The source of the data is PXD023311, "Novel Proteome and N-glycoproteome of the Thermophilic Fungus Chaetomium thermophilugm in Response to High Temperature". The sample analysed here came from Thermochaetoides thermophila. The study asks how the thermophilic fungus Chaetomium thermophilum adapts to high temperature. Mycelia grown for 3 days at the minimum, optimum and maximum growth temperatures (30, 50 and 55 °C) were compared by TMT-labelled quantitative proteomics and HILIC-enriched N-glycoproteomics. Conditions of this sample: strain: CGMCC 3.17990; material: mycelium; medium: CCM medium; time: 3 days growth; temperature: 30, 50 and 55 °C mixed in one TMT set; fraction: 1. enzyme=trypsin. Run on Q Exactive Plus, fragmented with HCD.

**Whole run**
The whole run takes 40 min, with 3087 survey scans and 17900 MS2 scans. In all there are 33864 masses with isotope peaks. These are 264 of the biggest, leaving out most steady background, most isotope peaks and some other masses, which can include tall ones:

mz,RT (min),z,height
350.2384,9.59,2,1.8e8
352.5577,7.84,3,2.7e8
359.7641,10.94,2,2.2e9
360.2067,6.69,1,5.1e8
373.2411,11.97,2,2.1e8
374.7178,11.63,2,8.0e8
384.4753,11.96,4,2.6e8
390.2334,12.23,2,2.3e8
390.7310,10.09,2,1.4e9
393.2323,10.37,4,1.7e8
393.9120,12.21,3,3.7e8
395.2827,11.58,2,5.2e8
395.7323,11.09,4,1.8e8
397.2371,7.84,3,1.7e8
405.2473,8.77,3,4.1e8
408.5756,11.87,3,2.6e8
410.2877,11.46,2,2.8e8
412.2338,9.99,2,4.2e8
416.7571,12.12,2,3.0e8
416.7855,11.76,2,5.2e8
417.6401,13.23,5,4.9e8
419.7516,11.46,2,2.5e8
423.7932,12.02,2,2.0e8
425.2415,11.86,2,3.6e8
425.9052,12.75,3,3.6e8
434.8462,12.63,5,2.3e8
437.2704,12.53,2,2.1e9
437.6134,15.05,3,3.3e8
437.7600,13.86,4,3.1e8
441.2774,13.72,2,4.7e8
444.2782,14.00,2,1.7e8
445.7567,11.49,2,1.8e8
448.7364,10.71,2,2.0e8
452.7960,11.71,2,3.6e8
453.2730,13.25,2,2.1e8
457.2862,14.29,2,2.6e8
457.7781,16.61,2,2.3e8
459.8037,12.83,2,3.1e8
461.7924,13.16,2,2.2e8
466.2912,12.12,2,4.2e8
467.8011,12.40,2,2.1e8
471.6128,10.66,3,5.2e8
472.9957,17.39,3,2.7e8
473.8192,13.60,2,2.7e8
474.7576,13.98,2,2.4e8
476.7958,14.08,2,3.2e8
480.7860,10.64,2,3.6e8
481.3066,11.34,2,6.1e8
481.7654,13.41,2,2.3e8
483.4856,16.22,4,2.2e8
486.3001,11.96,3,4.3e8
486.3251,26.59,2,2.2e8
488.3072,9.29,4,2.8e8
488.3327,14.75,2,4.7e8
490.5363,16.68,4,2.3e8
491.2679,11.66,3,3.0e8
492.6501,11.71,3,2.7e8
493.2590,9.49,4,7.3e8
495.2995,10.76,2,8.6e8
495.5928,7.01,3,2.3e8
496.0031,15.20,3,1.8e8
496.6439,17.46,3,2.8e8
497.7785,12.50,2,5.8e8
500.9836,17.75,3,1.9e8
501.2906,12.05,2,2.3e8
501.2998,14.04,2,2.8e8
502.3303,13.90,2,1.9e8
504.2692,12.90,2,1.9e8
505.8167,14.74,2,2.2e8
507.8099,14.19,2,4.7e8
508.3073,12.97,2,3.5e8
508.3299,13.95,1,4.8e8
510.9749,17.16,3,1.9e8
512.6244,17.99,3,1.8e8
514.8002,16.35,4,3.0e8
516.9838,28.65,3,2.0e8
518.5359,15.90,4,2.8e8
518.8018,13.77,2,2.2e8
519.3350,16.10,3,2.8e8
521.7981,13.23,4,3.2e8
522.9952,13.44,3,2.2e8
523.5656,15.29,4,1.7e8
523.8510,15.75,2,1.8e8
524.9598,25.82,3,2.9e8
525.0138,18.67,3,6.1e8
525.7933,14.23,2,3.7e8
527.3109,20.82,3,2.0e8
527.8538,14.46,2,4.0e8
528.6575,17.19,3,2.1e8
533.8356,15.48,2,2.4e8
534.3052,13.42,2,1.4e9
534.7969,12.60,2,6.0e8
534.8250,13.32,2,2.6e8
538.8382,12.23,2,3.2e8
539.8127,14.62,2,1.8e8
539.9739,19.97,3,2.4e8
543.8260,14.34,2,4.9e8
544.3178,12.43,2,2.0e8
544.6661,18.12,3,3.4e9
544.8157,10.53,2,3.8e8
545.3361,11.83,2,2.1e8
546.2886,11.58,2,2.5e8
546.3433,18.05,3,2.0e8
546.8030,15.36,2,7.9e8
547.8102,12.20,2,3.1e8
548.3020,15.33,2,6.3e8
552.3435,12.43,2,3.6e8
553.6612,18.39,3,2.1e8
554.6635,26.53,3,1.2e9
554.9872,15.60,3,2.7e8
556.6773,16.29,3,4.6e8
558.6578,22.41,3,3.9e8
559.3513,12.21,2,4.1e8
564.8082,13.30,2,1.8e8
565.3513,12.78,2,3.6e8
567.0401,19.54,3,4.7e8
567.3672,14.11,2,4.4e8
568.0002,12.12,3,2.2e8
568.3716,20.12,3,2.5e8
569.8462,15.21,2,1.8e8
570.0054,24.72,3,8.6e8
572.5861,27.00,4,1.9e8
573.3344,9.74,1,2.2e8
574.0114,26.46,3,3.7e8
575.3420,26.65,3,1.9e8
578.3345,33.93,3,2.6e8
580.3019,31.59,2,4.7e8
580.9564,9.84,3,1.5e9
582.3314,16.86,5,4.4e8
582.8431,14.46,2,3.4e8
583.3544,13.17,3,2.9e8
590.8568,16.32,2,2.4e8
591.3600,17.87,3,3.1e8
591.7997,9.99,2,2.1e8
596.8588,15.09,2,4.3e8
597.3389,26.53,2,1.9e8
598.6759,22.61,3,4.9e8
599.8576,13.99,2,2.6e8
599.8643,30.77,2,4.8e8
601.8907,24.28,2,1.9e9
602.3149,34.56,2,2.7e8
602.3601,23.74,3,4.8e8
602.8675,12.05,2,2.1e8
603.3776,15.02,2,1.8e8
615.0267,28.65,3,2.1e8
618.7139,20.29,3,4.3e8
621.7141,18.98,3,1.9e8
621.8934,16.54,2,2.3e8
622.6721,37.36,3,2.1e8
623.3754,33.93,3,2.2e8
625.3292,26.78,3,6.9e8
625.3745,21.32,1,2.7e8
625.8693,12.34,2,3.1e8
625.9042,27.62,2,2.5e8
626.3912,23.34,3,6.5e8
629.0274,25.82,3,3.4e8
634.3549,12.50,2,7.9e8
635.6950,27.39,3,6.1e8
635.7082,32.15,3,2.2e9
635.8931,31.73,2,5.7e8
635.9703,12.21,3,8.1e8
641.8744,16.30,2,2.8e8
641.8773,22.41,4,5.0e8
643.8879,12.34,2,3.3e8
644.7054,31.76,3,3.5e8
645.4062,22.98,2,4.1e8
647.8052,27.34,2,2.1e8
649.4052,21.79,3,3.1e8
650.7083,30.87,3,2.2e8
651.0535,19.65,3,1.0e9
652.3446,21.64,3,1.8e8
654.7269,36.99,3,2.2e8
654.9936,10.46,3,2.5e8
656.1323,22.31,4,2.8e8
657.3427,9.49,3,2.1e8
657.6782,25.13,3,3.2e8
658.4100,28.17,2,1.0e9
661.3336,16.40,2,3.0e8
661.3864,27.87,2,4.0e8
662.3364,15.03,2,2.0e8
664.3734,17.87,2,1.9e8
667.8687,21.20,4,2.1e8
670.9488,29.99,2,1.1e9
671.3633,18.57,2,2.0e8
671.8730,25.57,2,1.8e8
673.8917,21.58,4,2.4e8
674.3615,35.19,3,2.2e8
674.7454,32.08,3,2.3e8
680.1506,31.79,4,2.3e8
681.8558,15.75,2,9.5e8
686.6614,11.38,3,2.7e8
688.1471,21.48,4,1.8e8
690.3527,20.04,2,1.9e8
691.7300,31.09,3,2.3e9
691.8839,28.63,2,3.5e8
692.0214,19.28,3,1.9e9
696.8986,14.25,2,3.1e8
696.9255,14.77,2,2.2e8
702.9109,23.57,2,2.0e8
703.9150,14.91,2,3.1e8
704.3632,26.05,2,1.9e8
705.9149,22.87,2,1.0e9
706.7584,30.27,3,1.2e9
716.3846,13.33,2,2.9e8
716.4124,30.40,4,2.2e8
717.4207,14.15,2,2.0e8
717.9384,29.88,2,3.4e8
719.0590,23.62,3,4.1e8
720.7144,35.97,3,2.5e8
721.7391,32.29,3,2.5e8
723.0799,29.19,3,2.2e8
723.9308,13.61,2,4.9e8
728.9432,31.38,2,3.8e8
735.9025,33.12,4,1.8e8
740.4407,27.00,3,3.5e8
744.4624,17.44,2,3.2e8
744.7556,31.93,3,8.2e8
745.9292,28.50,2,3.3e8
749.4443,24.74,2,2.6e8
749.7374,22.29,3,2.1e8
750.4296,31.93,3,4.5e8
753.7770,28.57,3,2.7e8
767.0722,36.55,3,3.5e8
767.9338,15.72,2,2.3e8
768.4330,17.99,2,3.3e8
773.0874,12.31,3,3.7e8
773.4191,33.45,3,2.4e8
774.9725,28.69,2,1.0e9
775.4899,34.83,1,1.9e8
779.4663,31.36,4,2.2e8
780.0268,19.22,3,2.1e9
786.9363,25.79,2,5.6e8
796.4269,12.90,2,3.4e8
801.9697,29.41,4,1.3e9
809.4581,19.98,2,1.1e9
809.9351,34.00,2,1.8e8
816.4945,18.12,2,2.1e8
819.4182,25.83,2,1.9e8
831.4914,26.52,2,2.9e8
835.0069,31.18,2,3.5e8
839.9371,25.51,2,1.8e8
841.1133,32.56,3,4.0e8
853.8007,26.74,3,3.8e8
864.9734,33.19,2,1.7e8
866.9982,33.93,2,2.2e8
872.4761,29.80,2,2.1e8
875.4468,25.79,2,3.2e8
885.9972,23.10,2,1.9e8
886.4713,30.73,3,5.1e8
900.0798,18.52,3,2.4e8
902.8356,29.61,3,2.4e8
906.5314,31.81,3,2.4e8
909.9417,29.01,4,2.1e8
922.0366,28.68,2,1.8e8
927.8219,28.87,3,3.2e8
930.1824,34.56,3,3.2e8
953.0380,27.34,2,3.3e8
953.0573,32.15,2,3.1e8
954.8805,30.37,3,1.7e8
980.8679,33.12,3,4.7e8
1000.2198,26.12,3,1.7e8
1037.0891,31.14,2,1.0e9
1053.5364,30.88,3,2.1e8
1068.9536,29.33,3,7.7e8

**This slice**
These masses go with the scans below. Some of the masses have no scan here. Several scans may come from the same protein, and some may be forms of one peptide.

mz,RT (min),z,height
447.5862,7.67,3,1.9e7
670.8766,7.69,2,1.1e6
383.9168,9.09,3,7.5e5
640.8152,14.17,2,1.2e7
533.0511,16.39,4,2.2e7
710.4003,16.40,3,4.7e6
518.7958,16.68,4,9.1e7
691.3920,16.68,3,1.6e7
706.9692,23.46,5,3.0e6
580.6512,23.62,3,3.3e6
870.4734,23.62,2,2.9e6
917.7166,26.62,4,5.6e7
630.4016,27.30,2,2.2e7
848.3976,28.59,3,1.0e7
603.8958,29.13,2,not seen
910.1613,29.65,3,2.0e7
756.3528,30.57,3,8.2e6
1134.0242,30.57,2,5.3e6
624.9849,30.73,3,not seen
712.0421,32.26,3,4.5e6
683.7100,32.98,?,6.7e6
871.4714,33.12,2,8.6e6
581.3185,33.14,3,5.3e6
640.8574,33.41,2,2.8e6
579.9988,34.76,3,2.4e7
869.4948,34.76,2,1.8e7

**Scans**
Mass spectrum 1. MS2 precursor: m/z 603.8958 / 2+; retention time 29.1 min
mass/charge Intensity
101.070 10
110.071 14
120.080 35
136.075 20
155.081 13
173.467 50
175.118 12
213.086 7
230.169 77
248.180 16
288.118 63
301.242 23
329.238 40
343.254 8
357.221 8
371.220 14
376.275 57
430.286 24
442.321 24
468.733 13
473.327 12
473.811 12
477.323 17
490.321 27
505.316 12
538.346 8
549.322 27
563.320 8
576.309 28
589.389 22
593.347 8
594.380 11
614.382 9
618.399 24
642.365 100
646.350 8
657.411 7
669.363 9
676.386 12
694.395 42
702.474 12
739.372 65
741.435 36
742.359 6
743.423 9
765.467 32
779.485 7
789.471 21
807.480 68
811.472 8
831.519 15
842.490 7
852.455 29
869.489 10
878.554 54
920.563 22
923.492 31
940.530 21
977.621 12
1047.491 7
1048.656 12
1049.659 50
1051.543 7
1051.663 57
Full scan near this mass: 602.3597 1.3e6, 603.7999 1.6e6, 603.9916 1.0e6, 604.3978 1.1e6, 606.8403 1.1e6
Best hit: unidentified

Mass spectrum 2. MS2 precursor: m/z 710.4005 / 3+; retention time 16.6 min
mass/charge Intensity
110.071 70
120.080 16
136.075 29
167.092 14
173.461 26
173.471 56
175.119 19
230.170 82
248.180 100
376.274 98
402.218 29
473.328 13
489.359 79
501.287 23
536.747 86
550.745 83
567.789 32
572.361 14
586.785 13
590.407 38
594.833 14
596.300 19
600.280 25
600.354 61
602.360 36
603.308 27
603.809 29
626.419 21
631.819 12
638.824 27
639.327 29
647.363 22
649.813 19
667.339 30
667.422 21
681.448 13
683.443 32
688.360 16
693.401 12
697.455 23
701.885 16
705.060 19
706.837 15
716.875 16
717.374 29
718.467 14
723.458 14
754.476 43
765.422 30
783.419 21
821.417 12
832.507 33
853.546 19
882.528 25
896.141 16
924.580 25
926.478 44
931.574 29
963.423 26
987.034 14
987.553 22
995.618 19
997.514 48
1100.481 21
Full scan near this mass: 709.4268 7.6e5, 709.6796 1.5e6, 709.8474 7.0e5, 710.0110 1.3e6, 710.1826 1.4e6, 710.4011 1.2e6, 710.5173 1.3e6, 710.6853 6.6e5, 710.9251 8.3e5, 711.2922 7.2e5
Best hit: (tmt)-GDVVPNDAHAAVAH(cam)LK(tmt)
Certainty: likely
Protein: Tubulin alpha chain (CTHT_0015250, G0S1Y1, Chaetomium thermophilum), if the peptide is right
Identified fragments: H immonium = 110.07 | tag ion = 230.17 | y1 = 376.27 | b2 = 402.22 | y2 = 489.36 | b3 = 501.29 | b9(2+) = 567.79 | a4 = 572.36 | b4 = 600.35 | y9(2+) = 602.36 | b10(2+) = 603.31 | b10(2+) iso1 = 603.81 | b11(2+) = 638.82 | b11(2+) iso1 = 639.33 | y3 = 683.44 | b12(2+) = 688.36 | y4 = 754.48 | y12(2+) = 765.42 | y5 = 853.55 | y6 = 924.58 | b7 = 926.48 | y7 = 995.62 | b8 = 997.51

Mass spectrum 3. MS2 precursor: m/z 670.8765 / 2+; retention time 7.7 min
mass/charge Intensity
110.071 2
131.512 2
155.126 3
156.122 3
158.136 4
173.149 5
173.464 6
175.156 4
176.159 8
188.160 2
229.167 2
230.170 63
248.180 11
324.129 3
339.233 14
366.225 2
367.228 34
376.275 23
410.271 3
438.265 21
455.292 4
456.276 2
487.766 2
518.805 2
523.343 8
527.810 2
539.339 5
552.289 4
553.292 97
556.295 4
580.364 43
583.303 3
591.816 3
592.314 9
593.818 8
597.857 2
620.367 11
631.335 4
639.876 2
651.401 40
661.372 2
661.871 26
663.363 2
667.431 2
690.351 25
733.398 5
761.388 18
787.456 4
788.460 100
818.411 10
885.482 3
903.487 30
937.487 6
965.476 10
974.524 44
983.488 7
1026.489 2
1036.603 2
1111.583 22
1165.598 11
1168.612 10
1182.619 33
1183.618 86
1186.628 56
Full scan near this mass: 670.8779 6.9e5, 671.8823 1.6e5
Best hit: (tmt)-HADHAGFK(tmt)
Certainty: near certain
Protein: Putative translation initiation factor (CTHT_0066060, G0SGE7, Chaetomium thermophilum)
Identified fragments: H immonium = 110.07 | tag ion = 230.17 | ADH internal = 324.13 | a1 = 339.23 | b1 = 367.23 | y1 = 376.28 | a2 = 410.27 | b2 = 438.27 | y7(2+) = 487.77 | y2 = 523.34 | b3 = 553.29 | y3 = 580.36 | y4 = 651.40 | precursor-H2O(2+) = 661.87 | b4 = 690.35 | a5 = 733.40 | b5 = 761.39 | y5 = 788.46 | b6 = 818.41 | y6-H2O = 885.48 | y6 = 903.49 | a7 = 937.49 | b7 = 965.48 | y7 = 974.52

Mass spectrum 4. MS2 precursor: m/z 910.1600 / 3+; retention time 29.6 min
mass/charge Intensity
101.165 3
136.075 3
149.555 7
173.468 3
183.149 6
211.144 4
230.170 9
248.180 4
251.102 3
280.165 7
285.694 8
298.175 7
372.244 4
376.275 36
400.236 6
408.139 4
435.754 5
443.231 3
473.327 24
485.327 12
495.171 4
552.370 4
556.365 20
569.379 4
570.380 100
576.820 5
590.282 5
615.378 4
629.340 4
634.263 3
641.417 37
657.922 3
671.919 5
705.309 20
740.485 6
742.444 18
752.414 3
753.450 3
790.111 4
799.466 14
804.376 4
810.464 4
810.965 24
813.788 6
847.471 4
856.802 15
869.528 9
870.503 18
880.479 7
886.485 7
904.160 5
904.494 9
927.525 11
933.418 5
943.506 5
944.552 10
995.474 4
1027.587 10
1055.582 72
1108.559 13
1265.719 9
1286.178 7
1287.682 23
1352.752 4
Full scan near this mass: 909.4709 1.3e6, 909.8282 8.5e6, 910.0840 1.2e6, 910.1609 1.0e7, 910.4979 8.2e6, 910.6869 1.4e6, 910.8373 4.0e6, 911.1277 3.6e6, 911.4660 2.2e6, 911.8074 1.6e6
Best hit: no confident match

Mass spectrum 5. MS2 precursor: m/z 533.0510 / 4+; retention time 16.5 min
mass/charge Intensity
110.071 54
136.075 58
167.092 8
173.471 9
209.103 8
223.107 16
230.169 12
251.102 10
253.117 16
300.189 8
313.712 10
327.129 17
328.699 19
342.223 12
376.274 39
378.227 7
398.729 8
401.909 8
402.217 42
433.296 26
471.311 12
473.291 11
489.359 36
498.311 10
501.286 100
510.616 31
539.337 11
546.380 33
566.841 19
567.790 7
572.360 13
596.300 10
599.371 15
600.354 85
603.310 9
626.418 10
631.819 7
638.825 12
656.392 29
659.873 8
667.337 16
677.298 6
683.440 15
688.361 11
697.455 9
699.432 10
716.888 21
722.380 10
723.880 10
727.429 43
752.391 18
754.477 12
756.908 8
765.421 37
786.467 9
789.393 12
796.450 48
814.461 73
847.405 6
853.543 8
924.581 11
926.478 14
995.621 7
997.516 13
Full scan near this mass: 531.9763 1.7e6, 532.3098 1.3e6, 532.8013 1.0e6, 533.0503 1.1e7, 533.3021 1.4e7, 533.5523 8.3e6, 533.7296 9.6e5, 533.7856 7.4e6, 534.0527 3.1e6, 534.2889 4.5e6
Best hit: (tmt)-GDVVPNDAHAAVAH(cam)LK(tmt)
Certainty: likely
Protein: Tubulin alpha chain (CTHT_0015250, G0S1Y1, Chaetomium thermophilum), if the peptide is right
Identified fragments: H immonium = 110.07 | AH internal = 209.10 | tag ion = 230.17 | PND internal = 327.13 | y3(2+) = 342.22 | y1 = 376.27 | y8(3+) = 378.23 | y9(3+) = 401.91 | b2 = 402.22 | a3 = 473.29 | y2 = 489.36 | y7(2+) = 498.31 | b3 = 501.29 | y12(3+) = 510.62 | y8(2+) = 566.84 | b9(2+) = 567.79 | a4 = 572.36 | b4 = 600.35 | b10(2+) = 603.31 | b11(2+) = 638.83 | y10(2+) = 659.87 | y3 = 683.44 | b12(2+) = 688.36 | y11(2+) = 716.89 | b13(2+) = 723.88 | y4 = 754.48 | y12-NH3(2+) = 756.91 | y12(2+) = 765.42 | y5 = 853.54 | y6 = 924.58 | b7 = 926.48 | y7 = 995.62 | b8 = 997.52

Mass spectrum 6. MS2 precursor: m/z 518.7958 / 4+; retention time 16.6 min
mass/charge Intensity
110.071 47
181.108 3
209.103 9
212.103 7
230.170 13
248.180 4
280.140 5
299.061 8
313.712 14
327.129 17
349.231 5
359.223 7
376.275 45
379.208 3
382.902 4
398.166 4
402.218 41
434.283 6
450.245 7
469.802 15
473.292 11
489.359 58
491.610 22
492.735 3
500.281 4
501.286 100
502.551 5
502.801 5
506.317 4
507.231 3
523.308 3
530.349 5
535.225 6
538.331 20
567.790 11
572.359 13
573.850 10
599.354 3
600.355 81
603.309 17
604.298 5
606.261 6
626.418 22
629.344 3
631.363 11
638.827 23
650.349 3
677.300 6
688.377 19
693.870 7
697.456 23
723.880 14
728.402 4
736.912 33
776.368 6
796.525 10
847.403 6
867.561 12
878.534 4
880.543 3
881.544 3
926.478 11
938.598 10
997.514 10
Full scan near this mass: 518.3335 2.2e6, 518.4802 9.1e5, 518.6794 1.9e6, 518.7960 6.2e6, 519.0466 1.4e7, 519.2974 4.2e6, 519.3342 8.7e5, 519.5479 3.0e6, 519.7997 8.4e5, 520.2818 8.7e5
Best hit: (tmt)-GDVVPNDAHAAVAHLK(tmt)
Certainty: near certain
Protein: Tubulin alpha chain (CTHT_0015250, G0S1Y1, Chaetomium thermophilum)
Identified fragments: H immonium = 110.07 | AH-CO internal = 181.11 | AH internal = 209.10 | PN internal = 212.10 | tag ion = 230.17 | AHA internal = 280.14 | y3(2+) = 313.71 | PND internal = 327.13 | y4(2+) = 349.23 | y8(3+) = 359.22 | y1 = 376.28 | HAAV internal = 379.21 | y9(3+) = 382.90 | PNDA internal = 398.17 | b2 = 402.22 | y6(2+) = 434.28 | y7(2+) = 469.80 | a3 = 473.29 | y2 = 489.36 | y12(3+) = 491.61 | b3 = 501.29 | PNDAH internal = 535.23 | y8(2+) = 538.33 | b9(2+) = 567.79 | a4 = 572.36 | y9(2+) = 573.85 | b4 = 600.36 | b10(2+) = 603.31 | PNDAHA internal = 606.26 | y3 = 626.42 | y10(2+) = 631.36 | b11(2+) = 638.83 | y4 = 697.46 | b13(2+) = 723.88 | y12-NH3(2+) = 728.40 | y12(2+) = 736.91 | y5 = 796.53 | y6 = 867.56 | b7 = 926.48 | y7 = 938.60 | b8 = 997.51

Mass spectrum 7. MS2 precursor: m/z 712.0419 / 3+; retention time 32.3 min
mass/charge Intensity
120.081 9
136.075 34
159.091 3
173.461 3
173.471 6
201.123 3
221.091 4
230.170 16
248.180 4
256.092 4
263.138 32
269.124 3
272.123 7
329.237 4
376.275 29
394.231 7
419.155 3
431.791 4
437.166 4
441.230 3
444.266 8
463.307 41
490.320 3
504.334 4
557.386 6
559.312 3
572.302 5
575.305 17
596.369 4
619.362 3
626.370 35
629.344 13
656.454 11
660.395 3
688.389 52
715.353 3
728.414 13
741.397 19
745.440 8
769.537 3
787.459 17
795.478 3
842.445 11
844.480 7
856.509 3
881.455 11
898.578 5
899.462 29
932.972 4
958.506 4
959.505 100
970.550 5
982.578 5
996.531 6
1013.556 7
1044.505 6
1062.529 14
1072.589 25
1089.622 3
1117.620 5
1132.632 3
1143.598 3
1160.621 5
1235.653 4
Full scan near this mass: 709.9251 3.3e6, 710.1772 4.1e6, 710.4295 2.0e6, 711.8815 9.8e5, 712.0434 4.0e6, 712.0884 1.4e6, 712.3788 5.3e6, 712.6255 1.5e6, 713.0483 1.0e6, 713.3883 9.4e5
Best hit: (tmt)-VDMLVGDIYGTDYSK(tmt)
Certainty: near certain
Protein: Pantothenate kinase-like protein (CTHT_0014340, G0S1P5, Chaetomium thermophilum)
Identified fragments: Y immonium = 136.08 | YG internal = 221.09 | tag ion = 230.17 | VGD internal = 272.12 | b1 = 329.24 | y1 = 376.28 | YGTD internal = 437.17 | y6-H2O(2+) = 441.23 | b2 = 444.27 | y2 = 463.31 | b3 = 575.31 | y3 = 626.37 | a4 = 660.40 | b4 = 688.39 | y11-NH3(2+) = 715.35 | y4 = 741.40 | b5 = 787.46 | y5 = 842.45 | b6 = 844.48 | y6-H2O = 881.46 | y6 = 899.46 | b7 = 959.51 | y7 = 1062.53 | b8 = 1072.59 | b9 = 1235.65

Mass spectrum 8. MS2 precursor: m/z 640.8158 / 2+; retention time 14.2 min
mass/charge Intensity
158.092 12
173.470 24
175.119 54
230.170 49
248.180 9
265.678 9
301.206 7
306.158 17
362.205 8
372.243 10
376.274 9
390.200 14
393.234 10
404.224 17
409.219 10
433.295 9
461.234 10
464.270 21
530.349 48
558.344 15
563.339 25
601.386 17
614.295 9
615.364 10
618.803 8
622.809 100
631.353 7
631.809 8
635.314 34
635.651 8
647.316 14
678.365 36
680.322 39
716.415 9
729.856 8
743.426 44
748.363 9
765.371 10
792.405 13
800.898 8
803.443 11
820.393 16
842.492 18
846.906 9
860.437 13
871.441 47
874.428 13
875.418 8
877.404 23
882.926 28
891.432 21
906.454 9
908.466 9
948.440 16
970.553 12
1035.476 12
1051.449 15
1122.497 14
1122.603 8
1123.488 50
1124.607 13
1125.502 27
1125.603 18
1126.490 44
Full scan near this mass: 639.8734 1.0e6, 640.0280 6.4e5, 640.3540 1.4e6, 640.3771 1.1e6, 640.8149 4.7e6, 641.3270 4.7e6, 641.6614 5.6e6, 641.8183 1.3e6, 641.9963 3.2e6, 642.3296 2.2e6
Best hit: (tmt)-C(cam)AWTEASAR
Certainty: near certain
Protein: Putative GTP-binding protein (CTHT_0028020, G0S7G1, Chaetomium thermophilum)
Identified fragments: y1-NH3 = 158.09 | y1 = 175.12 | tag ion = 230.17 | a1 = 362.21 | b1 = 390.20 | y4 = 404.22 | b2 = 461.23 | precursor-H2O(2+) = 631.81 | b3 = 647.32 | b4 = 748.36 | y7 = 820.39 | b5 = 877.40 | y8 = 891.43 | b6 = 948.44 | b7 = 1035.48

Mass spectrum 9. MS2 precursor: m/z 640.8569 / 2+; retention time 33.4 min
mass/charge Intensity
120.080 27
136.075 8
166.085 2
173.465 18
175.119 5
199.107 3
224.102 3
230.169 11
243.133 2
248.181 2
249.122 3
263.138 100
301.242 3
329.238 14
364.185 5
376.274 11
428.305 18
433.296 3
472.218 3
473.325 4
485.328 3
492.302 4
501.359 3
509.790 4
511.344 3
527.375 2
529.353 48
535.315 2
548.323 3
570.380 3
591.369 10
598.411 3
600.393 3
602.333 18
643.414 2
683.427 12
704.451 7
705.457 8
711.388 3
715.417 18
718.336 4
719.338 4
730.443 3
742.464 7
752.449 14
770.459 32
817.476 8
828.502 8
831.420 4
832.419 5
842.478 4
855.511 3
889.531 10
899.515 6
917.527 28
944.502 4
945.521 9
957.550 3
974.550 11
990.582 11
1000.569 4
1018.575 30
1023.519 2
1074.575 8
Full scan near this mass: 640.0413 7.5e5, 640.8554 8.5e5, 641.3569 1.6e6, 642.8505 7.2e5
Best hit: (tmt)-VVTPGSFTPF
Certainty: near certain
Protein: Vacuolar membrane-associated protein IML1 (CTHT_0033540, G0S5T4, Chaetomium thermophilum)
Identified fragments: F immonium = 120.08 | y1 = 166.09 | TP internal = 199.11 | tag ion = 230.17 | FT internal = 249.12 | y2 = 263.14 | a1 = 301.24 | b1 = 329.24 | y3 = 364.19 | b2 = 428.31 | a3 = 501.36 | b3-H2O = 511.34 | b3 = 529.35 | b5 = 683.43 | a6 = 742.46 | b6-H2O = 752.45 | b6 = 770.46 | a7 = 889.53 | b7-H2O = 899.52 | b7 = 917.53 | a8 = 990.58 | b8-H2O = 1000.57 | b8 = 1018.58

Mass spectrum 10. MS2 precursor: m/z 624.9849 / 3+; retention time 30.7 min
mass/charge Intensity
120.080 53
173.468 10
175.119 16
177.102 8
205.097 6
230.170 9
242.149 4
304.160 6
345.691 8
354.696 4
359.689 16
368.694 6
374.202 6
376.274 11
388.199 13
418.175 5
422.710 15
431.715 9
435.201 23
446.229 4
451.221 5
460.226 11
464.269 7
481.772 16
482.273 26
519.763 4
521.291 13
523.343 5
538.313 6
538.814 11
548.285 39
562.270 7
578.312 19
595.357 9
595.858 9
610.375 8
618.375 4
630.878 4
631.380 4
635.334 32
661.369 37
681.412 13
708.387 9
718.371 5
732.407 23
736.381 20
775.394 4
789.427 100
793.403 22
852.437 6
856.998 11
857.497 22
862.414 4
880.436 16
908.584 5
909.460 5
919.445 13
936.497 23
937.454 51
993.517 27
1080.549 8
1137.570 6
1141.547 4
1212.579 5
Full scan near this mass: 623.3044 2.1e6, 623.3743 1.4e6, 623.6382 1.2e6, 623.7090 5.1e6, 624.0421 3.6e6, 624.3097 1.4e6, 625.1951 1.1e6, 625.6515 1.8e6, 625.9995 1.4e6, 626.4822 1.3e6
Best hit: (tmt)-SFGGGTGSGFGALLMER
Certainty: near certain
Protein: Tubulin alpha chain (CTHT_0015250, G0S1Y1, Chaetomium thermophilum)
Identified fragments: F immonium = 120.08 | y1 = 175.12 | FG-CO internal = 177.10 | FG internal = 205.10 | tag ion = 230.17 | GAL internal = 242.15 | y2 = 304.16 | y3-NH3 = 418.18 | y3 = 435.20 | b2 = 464.27 | b3 = 521.29 | y4 = 548.29 | b4 = 578.31 | b5 = 635.33 | y5 = 661.37 | a6 = 708.39 | b6-H2O = 718.37 | y6 = 732.41 | b6 = 736.38 | b7-H2O = 775.39 | y7 = 789.43 | b7 = 793.40 | a8 = 852.44 | b8 = 880.44 | a9 = 909.46 | b9-H2O = 919.45 | y8 = 936.50 | b9 = 937.45 | y9 = 993.52 | y10 = 1080.55 | y11 = 1137.57 | b11 = 1141.55 | b12 = 1212.58

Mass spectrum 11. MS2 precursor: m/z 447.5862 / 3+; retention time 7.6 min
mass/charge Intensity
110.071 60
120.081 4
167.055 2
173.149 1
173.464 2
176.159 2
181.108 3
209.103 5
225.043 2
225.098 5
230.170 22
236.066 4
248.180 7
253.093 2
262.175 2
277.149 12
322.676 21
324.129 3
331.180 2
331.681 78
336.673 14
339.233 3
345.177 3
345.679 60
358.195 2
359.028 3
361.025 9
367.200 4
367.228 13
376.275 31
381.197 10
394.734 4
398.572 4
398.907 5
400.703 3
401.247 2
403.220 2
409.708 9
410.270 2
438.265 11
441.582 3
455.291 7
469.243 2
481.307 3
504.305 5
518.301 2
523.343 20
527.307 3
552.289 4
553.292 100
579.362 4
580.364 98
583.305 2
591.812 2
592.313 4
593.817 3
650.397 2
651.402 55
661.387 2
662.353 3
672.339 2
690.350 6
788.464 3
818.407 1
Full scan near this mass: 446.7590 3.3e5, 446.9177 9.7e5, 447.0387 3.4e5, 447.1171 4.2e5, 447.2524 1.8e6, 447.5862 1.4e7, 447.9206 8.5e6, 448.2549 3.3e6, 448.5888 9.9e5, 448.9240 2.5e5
The same neutral mass as scan 3, at another charge and at about the same time. Recurring here: scan 3's b3, b4, b6, y1, y2, y3, y4 and y5.
Best hit: (tmt)-HADHAGFK(tmt)
Certainty: near certain
Protein: Putative translation initiation factor (CTHT_0066060, G0SGE7, Chaetomium thermophilum)
Identified fragments: H immonium = 110.07 | F immonium = 120.08 | HA-CO internal = 181.11 | HA internal = 209.10 | DH-CO internal = 225.10 | tag ion = 230.17 | DH internal = 253.09 | y2(2+) = 262.18 | b3(2+) = 277.15 | ADH internal = 324.13 | b4-H2O(2+) = 336.67 | a1 = 339.23 | b4(2+) = 345.68 | b1 = 367.23 | y1 = 376.28 | b5(2+) = 381.20 | y5(2+) = 394.73 | b6-H2O(2+) = 400.70 | b6(2+) = 409.71 | a2 = 410.27 | b2 = 438.27 | precursor-H2O(3+) = 441.58 | y2 = 523.34 | b3 = 553.29 | y3 = 580.36 | y4 = 651.40 | a4 = 662.35 | b4-H2O = 672.34 | b4 = 690.35 | y5 = 788.46 | b6 = 818.41

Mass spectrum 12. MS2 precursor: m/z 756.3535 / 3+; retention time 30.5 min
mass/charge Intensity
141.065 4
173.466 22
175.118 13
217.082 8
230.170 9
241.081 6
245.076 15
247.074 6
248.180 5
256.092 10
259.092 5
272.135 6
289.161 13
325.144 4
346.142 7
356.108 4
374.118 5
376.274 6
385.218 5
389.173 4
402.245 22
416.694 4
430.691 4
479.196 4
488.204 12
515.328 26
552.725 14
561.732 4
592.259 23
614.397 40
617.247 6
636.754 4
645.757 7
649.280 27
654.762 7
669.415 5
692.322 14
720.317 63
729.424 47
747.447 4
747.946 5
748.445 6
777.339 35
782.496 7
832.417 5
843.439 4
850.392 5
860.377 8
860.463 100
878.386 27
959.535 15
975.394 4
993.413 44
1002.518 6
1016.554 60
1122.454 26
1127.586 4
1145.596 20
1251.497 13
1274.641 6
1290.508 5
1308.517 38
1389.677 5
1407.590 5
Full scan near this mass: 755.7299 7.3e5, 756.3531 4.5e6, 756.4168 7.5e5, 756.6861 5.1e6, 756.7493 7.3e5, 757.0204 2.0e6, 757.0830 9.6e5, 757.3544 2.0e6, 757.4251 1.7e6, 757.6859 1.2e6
Best hit: (tmt)-SC(cam)DGAGTDEEGVMDVLLNR
Certainty: near certain
Protein: Annexin (CTHT_0042110, G0SAF7, Chaetomium thermophilum)
Identified fragments: y1 = 175.12 | TD internal = 217.08 | tag ion = 230.17 | EE-H2O internal = 241.08 | DE internal = 245.08 | MD internal = 247.07 | EE internal = 259.09 | y2-NH3 = 272.14 | y2 = 289.16 | VMD internal = 346.14 | DEE-H2O internal = 356.11 | DEE internal = 374.12 | y3-NH3 = 385.22 | y3 = 402.25 | y4 = 515.33 | b3 = 592.26 | y5 = 614.40 | b4 = 649.28 | a5 = 692.32 | b5 = 720.32 | y6 = 729.42 | b6 = 777.34 | y7-NH3 = 843.44 | a7 = 850.39 | b7-H2O = 860.38 | y7 = 860.46 | b7 = 878.39 | y8 = 959.54 | b8-H2O = 975.39 | b8 = 993.41 | y9 = 1016.55 | b9 = 1122.45 | y10-H2O = 1127.59 | y10 = 1145.60 | b10 = 1251.50 | y11 = 1274.64 | b11-H2O = 1290.51 | b11 = 1308.52 | y12 = 1389.68 | b12 = 1407.59

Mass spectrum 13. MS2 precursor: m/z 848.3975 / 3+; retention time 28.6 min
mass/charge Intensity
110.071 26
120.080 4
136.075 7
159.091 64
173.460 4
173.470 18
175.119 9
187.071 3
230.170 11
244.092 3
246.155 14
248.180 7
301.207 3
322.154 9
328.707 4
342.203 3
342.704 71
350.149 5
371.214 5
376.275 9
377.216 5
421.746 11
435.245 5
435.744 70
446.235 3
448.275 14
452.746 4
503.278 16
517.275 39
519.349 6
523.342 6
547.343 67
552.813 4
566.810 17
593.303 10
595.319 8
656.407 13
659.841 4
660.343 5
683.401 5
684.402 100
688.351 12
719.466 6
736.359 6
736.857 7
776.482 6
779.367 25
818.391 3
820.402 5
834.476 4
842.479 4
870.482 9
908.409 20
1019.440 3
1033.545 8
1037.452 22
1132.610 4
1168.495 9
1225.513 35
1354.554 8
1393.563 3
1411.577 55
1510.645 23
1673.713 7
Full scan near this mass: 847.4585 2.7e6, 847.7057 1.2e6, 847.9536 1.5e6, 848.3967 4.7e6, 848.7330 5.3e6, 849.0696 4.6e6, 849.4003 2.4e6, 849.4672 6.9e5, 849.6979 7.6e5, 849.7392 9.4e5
Best hit: (tmt)-AFVHWYVGEGMEEGEFAEAR
Certainty: near certain
Protein: Tubulin alpha chain (CTHT_0015250, G0S1Y1, Chaetomium thermophilum)
Identified fragments: H immonium = 110.07 | F immonium = 120.08 | Y immonium = 136.08 | W immonium = 159.09 | y1 = 175.12 | GE internal = 187.07 | tag ion = 230.17 | GEG internal = 244.09 | y2 = 246.16 | b1 = 301.21 | WY-CO internal = 322.15 | b4(2+) = 342.70 | WY internal = 350.15 | b5(2+) = 435.74 | y4 = 446.24 | b2 = 448.28 | b6(2+) = 517.28 | a3 = 519.35 | b3 = 547.34 | b7(2+) = 566.81 | y5 = 593.30 | b8(2+) = 595.32 | a4 = 656.41 | b9(2+) = 659.84 | b9(2+) iso1 = 660.34 | b4 = 684.40 | b10(2+) = 688.35 | y7 = 779.37 | b12(2+) = 818.39 | b5 = 870.48 | y8 = 908.41 | y9-H2O = 1019.44 | b6 = 1033.55 | y9 = 1037.45 | b7 = 1132.61 | y10 = 1168.50 | y11 = 1225.51 | y12 = 1354.55 | y13-H2O = 1393.56 | y13 = 1411.58 | y14 = 1510.65 | y15 = 1673.71

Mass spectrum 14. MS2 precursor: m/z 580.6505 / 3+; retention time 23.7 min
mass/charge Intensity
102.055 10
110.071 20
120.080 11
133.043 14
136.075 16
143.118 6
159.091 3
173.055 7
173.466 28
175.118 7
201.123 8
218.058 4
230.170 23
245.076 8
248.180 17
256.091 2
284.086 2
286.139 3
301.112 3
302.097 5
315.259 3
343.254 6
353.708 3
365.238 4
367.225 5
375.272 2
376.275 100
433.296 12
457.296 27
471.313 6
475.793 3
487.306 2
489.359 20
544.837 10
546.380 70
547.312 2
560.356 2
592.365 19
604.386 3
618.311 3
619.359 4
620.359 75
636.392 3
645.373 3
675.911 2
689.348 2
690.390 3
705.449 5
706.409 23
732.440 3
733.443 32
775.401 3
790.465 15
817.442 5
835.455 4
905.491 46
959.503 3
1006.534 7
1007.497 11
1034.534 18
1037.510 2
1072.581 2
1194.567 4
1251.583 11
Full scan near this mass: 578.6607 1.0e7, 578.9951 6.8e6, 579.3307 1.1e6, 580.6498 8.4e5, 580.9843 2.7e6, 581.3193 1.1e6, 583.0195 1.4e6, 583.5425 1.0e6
Best hit: (tmt)-LNYIGDEC(cam)GIK(tmt)
Certainty: near certain
Protein: Zn(2)-C6 fungal-type domain-containing protein (CTHT_0048430, G0SB04, Chaetomium thermophilum)
Identified fragments: E immonium = 102.06 | C(cam) immonium = 133.04 | Y immonium = 136.08 | GD internal = 173.06 | C(cam)G internal = 218.06 | tag ion = 230.17 | DE internal = 245.08 | GDE-H2O internal = 284.09 | IGD internal = 286.14 | GDE internal = 302.10 | a1 = 315.26 | b1 = 343.25 | y4(2+) = 353.71 | y1 = 376.28 | b2 = 457.30 | y2 = 489.36 | y3 = 546.38 | a3 = 592.37 | b3 = 620.36 | a4 = 705.45 | y4 = 706.41 | b4 = 733.44 | b5 = 790.47 | y5-H2O = 817.44 | y5 = 835.46 | b6 = 905.49 | a7 = 1006.53 | y7 = 1007.50 | b7 = 1034.53 | b8 = 1194.57 | b9 = 1251.58

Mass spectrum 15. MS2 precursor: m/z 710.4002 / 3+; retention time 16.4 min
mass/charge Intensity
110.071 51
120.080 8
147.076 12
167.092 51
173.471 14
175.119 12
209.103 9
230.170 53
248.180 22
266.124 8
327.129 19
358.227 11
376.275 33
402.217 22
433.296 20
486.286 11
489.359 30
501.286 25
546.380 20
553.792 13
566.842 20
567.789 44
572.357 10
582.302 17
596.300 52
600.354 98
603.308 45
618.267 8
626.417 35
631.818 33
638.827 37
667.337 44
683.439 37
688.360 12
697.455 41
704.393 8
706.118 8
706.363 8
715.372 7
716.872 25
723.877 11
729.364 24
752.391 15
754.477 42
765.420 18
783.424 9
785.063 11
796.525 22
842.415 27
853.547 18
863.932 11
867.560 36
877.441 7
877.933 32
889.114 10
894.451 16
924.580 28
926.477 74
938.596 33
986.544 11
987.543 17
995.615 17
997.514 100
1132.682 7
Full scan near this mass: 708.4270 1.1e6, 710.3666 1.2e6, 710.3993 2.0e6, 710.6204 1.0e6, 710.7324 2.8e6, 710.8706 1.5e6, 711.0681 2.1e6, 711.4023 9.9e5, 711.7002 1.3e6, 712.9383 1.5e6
Best hit: (tmt)-GDVVPNDAH(cam)AAVAHLK(tmt)
Certainty: toss-up
Other contenders: (tmt)-GDVVPNDAHAAVAH(cam)LK(tmt) (long shot)
Protein: Tubulin alpha chain (CTHT_0015250, G0S1Y1, Chaetomium thermophilum), if the peptide is right
Identified fragments (best match): H immonium = 110.07 | AH internal = 209.10 | tag ion = 230.17 | AH(cam) internal = 266.12 | PND internal = 327.13 | y1 = 376.28 | b2 = 402.22 | y2 = 489.36 | b3 = 501.29 | y8(2+) = 566.84 | a4 = 572.36 | b9(2+) = 596.30 | b4 = 600.35 | y3 = 626.42 | b10(2+) = 631.82 | b11(2+) = 667.34 | y4 = 697.46 | precursor-H2O(3+) = 704.39 | b12(2+) = 716.87 | b13(2+) = 752.39 | y12(2+) = 765.42 | y5 = 796.53 | y6 = 867.56 | b7 = 926.48 | y7 = 938.60 | b8 = 997.51 | y8 = 1132.68

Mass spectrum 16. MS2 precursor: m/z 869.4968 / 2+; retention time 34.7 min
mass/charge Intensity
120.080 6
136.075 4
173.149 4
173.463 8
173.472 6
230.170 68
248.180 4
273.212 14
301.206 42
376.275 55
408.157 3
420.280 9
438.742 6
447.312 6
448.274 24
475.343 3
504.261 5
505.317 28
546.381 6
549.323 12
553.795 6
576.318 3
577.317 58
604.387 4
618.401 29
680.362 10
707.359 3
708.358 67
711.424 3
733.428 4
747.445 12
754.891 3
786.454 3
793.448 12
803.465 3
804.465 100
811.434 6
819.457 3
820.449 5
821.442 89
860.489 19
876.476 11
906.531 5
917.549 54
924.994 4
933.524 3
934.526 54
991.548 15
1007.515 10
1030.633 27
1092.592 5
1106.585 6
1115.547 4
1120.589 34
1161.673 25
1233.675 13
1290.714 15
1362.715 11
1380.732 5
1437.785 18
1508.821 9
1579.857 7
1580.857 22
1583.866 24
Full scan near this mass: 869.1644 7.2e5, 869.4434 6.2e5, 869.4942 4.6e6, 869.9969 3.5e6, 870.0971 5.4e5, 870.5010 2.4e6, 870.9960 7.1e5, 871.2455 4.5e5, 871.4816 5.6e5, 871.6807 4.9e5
Best hit: (tmt)-AFEMLIGEIEK(tmt)
Certainty: near certain
Protein: Putative GTP-binding protein (CTHT_0028020, G0S7G1, Chaetomium thermophilum)
Identified fragments: F immonium = 120.08 | tag ion = 230.17 | a1 = 273.21 | b1 = 301.21 | y1 = 376.28 | FEM internal = 408.16 | a2 = 420.28 | b2 = 448.27 | y2 = 505.32 | a3 = 549.32 | b3 = 577.32 | y3 = 618.40 | a4 = 680.36 | b4 = 708.36 | y4 = 747.45 | y5-H2O = 786.45 | a5 = 793.45 | y5 = 804.47 | b5 = 821.44 | precursor-H2O(2+) = 860.49 | a6 = 906.53 | y6 = 917.55 | b6 = 934.53 | b7 = 991.55 | y7 = 1030.63 | a8 = 1092.59 | b8 = 1120.59 | y8 = 1161.67 | b9 = 1233.68 | y9 = 1290.71 | b10 = 1362.72 | y10 = 1437.79

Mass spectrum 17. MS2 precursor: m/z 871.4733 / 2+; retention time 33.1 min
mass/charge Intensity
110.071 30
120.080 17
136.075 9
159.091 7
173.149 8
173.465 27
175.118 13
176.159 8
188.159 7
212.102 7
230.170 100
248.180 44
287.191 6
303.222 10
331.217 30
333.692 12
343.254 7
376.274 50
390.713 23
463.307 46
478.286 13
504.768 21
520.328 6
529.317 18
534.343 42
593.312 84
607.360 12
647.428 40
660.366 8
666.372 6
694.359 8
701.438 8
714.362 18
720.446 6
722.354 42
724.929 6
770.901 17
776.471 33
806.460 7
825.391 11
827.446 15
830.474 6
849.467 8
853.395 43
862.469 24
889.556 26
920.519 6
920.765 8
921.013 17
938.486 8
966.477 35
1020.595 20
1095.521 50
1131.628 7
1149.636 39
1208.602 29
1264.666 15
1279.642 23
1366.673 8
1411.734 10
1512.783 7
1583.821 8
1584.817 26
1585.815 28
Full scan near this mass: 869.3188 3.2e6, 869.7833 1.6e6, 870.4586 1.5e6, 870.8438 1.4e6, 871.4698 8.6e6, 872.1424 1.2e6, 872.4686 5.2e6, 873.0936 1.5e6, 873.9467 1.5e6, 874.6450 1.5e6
Best hit: (tmt)-TFDEMLELASK(tmt)
Certainty: near certain
Protein: Pantothenate kinase-like protein (CTHT_0014340, G0S1P5, Chaetomium thermophilum)
Identified fragments: F immonium = 120.08 | tag ion = 230.17 | a1 = 303.22 | b1 = 331.22 | y1 = 376.27 | y2 = 463.31 | b2 = 478.29 | y3 = 534.34 | b3 = 593.31 | y4 = 647.43 | a4 = 694.36 | b4 = 722.35 | y5 = 776.47 | b5 = 853.40 | precursor-H2O(2+) = 862.47 | y6 = 889.56 | a6 = 938.49 | b6 = 966.48 | y7 = 1020.60 | b7 = 1095.52 | y8-H2O = 1131.63 | y8 = 1149.64 | b8 = 1208.60 | y9 = 1264.67 | b9 = 1279.64 | b10 = 1366.67 | y10 = 1411.73

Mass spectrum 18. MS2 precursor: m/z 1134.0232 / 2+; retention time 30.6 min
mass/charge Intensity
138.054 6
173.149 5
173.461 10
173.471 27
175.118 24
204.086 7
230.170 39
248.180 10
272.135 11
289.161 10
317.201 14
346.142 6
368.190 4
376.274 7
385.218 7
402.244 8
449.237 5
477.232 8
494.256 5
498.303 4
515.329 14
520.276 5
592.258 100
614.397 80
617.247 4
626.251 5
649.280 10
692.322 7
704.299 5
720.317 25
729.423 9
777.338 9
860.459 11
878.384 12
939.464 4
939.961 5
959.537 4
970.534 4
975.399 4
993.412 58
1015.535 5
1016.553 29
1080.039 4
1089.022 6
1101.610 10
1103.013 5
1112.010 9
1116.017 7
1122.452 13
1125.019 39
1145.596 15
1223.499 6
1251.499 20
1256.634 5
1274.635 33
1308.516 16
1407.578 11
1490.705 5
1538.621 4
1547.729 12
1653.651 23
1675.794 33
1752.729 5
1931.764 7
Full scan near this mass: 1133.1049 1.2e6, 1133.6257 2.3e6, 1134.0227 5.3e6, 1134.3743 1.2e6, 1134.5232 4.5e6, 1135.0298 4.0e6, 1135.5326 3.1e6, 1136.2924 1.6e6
The same neutral mass as scan 12, at another charge and at about the same time. The peaks in common include that scan's y4, y5, y6, y7, y8, y9, y10 and y11.
Best hit: (tmt)-SC(cam)DGAGTDEEGVMDVLLNR
Certainty: near certain
Protein: Annexin (CTHT_0042110, G0SAF7, Chaetomium thermophilum)
Identified fragments: y1 = 175.12 | tag ion = 230.17 | y2-NH3 = 272.14 | y2 = 289.16 | b1 = 317.20 | VMD internal = 346.14 | y3-NH3 = 385.22 | y3 = 402.24 | a2 = 449.24 | b2 = 477.23 | y4-NH3 = 498.30 | y4 = 515.33 | b3 = 592.26 | y5 = 614.40 | b4 = 649.28 | a5 = 692.32 | b5 = 720.32 | y6 = 729.42 | b6 = 777.34 | y7 = 860.46 | b7 = 878.38 | y8 = 959.54 | b8-H2O = 975.40 | b8 = 993.41 | y9 = 1016.55 | b9 = 1122.45 | precursor-H2O(2+) = 1125.02 | y10 = 1145.60 | a10 = 1223.50 | b10 = 1251.50 | y11-H2O = 1256.63 | y11 = 1274.64 | b11 = 1308.52 | b12 = 1407.58 | y13 = 1490.71 | b13 = 1538.62 | y14 = 1547.73 | b14 = 1653.65 | y16 = 1675.79 | b15 = 1752.73

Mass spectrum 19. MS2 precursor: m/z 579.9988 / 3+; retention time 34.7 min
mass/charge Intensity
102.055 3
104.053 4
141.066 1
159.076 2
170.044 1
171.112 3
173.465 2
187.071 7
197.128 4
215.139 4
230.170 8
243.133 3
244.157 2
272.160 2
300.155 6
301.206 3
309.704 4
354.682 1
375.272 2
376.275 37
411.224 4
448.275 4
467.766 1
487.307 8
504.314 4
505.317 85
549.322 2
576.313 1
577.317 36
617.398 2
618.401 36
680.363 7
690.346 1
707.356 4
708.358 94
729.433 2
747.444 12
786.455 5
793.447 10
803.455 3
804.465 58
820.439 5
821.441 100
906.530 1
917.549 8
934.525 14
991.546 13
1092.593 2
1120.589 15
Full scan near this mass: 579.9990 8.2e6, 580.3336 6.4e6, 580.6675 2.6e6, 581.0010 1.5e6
The same neutral mass as scan 16, at another charge and at about the same time. The peaks in common include that scan's b7, b8, y1, y2, y3, y4, y5 and y6.
Best hit: (tmt)-AFEMLIGEIEK(tmt)
Certainty: near certain
Protein: Putative GTP-binding protein (CTHT_0028020, G0S7G1, Chaetomium thermophilum)
Identified fragments: E immonium = 102.06 | M immonium = 104.05 | GE-CO internal = 159.08 | IG internal = 171.11 | GE internal = 187.07 | EI-CO internal = 215.14 | tag ion = 230.17 | EI internal = 243.13 | y2-H2O(2+) = 244.16 | IGE internal = 300.16 | b1 = 301.21 | y3(2+) = 309.70 | y1 = 376.28 | b2 = 448.28 | y2-H2O = 487.31 | y2 = 505.32 | a3 = 549.32 | b3 = 577.32 | y3 = 618.40 | a4 = 680.36 | b4-H2O = 690.35 | b4 = 708.36 | y4-H2O = 729.43 | y4 = 747.44 | y5-H2O = 786.46 | a5 = 793.45 | y5 = 804.47 | b5 = 821.44 | a6 = 906.53 | y6 = 917.55 | b6 = 934.53 | b7 = 991.55 | a8 = 1092.59 | b8 = 1120.59

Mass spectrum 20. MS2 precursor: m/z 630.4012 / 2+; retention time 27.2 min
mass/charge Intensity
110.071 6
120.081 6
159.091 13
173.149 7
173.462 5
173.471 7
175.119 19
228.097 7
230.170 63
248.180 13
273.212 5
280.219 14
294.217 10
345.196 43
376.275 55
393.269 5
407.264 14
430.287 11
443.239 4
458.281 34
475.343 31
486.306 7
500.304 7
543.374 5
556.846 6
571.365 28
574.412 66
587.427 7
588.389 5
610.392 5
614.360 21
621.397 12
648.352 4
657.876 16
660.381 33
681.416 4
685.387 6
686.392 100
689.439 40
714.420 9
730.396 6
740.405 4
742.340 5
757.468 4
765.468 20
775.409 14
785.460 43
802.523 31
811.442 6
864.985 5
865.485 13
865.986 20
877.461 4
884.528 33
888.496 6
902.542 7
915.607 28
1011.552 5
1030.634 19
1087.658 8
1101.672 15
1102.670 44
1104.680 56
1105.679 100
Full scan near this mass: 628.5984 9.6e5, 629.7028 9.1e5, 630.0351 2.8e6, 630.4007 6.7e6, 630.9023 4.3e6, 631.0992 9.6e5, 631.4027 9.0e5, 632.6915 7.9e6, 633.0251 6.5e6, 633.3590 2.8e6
Best hit: (tmt)-DLLDVVK(tmt)
Certainty: near certain
Protein: Annexin (CTHT_0042110, G0SAF7, Chaetomium thermophilum)
Identified fragments: tag ion = 230.17 | b1 = 345.20 | y1 = 376.28 | a2 = 430.29 | b2 = 458.28 | y2 = 475.34 | a3 = 543.37 | b3 = 571.37 | y3 = 574.41 | precursor-H2O(2+) = 621.40 | b4 = 686.39 | y4 = 689.44 | a5 = 757.47 | b5 = 785.46 | y5 = 802.52 | b6 = 884.53 | y6 = 915.61

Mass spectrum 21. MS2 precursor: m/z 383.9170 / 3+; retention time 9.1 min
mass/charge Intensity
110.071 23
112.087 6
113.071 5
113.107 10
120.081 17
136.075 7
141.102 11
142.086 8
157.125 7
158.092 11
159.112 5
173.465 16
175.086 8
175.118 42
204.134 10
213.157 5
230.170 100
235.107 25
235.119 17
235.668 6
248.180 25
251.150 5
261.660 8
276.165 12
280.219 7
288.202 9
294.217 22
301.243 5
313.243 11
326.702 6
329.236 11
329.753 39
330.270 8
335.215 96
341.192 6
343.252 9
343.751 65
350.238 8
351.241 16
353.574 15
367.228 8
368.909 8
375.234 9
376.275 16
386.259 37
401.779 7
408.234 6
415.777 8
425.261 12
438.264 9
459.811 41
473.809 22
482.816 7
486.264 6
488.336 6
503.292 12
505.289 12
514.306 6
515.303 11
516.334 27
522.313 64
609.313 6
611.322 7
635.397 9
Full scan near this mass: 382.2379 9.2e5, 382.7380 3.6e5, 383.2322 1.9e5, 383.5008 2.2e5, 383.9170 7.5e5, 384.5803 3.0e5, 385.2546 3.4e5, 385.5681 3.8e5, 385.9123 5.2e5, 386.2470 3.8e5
Best hit: unidentified

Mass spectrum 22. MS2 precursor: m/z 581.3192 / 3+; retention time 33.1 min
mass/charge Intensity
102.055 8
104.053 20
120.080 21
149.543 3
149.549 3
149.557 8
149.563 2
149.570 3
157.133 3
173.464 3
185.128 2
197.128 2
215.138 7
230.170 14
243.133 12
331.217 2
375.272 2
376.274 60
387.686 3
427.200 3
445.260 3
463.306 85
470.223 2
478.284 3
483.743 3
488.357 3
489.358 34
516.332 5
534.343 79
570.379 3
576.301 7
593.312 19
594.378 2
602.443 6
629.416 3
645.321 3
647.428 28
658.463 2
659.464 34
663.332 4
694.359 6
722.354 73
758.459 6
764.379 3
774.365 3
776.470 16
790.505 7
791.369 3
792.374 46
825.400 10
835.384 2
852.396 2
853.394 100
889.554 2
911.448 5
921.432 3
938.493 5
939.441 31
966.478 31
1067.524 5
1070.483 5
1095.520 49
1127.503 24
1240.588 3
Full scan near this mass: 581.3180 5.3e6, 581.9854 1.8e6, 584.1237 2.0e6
Same neutral mass as scan 17, at another charge and at about the same time. Recurring here: that scan's b6, b7, y1, y2, y3, y4, y5 and y6.
Best hit: (tmt)-TFDEMLELASK(tmt)
Certainty: near certain
Protein: Pantothenate kinase-like protein (CTHT_0014340, G0S1P5, Chaetomium thermophilum)
Identified fragments: E immonium = 102.06 | M immonium = 104.05 | F immonium = 120.08 | LA-CO internal = 157.13 | LA internal = 185.13 | LE-CO internal = 215.14 | tag ion = 230.17 | LE internal = 243.13 | b1 = 331.22 | y1 = 376.27 | y2 = 463.31 | b2 = 478.28 | y3-H2O = 516.33 | y3 = 534.34 | b3 = 593.31 | y4-H2O = 629.42 | y4 = 647.43 | a4 = 694.36 | b4 = 722.35 | y5-H2O = 758.46 | y5 = 776.47 | a5 = 825.40 | b5-H2O = 835.38 | b5 = 853.39 | y6 = 889.55 | b6 = 966.48 | a7 = 1067.52 | b7 = 1095.52

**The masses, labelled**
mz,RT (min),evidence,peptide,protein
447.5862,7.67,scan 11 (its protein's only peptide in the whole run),(tmt)-HADHAGFK(tmt),Putative translation initiation factor (G0SGE7) (rests on one peptide)
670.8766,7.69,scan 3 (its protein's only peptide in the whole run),(tmt)-HADHAGFK(tmt),Putative translation initiation factor (G0SGE7) (rests on one peptide)
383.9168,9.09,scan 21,unknown,-
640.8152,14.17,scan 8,(tmt)-C(cam)AWTEASAR,Putative GTP-binding protein (G0S7G1)
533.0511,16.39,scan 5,(tmt)-GDVVPNDAHAAVAH(cam)LK(tmt) (uncertain),"Tubulin alpha chain (G0S1Y1), if the peptide is right"
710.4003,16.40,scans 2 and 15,(tmt)-GDVVPNDAHAAVAH(cam)LK(tmt) (uncertain),"Tubulin alpha chain (G0S1Y1), if the peptide is right"
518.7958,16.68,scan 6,(tmt)-GDVVPNDAHAAVAHLK(tmt),Tubulin alpha chain (G0S1Y1)
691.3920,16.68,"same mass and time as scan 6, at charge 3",(tmt)-GDVVPNDAHAAVAHLK(tmt),Tubulin alpha chain (G0S1Y1)
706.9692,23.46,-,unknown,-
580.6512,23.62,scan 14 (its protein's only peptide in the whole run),(tmt)-LNYIGDEC(cam)GIK(tmt),Zn(2)-C6 fungal-type domain-containing protein (G0SB04) (rests on one peptide)
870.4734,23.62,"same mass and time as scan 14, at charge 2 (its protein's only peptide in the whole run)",(tmt)-LNYIGDEC(cam)GIK(tmt),Zn(2)-C6 fungal-type domain-containing protein (G0SB04) (rests on one peptide)
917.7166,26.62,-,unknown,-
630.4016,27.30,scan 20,(tmt)-DLLDVVK(tmt),Annexin (G0SAF7)
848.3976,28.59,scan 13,(tmt)-AFVHWYVGEGMEEGEFAEAR,Tubulin alpha chain (G0S1Y1)
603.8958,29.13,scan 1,unknown,-
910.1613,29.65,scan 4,unknown,-
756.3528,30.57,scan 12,(tmt)-SC(cam)DGAGTDEEGVMDVLLNR,Annexin (G0SAF7)
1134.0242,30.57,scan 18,(tmt)-SC(cam)DGAGTDEEGVMDVLLNR,Annexin (G0SAF7)
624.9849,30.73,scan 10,(tmt)-SFGGGTGSGFGALLMER,Tubulin alpha chain (G0S1Y1)
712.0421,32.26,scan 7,(tmt)-VDMLVGDIYGTDYSK(tmt),Pantothenate kinase-like protein (G0S1P5)
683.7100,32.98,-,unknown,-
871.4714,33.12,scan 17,(tmt)-TFDEMLELASK(tmt),Pantothenate kinase-like protein (G0S1P5)
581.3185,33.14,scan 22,(tmt)-TFDEMLELASK(tmt),Pantothenate kinase-like protein (G0S1P5)
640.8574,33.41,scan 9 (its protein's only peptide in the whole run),(tmt)-VVTPGSFTPF,Vacuolar membrane-associated protein IML1 (G0S5T4) (rests on one peptide)
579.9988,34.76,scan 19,(tmt)-AFEMLIGEIEK(tmt),Putative GTP-binding protein (G0S7G1)
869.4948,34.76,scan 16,(tmt)-AFEMLIGEIEK(tmt),Putative GTP-binding protein (G0S7G1)

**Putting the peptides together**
- Scans 6, 10 and 13: 3 peptides of Tubulin alpha chain (CTHT_0015250, G0S1Y1, Chaetomium thermophilum). These scans cover residues 140-156, 321-336 and 403-422 of its 449 residues. Scans 2, 5 and 15 may belong here too.
- Scans 7, 17 and 22: 2 peptides of Pantothenate kinase-like protein (CTHT_0014340, G0S1P5, Chaetomium thermophilum). These scans cover residues 325-335 and 341-355 of its 559 residues.
- Scans 8, 16 and 19: 2 peptides of Putative GTP-binding protein (CTHT_0028020, G0S7G1, Chaetomium thermophilum). These scans cover residues 190-198 and 206-216 of its 232 residues.
- Scans 12, 18 and 20: 2 peptides of Annexin (CTHT_0042110, G0SAF7, Chaetomium thermophilum). These scans cover residues 310-328 and 433-439 of its 533 residues.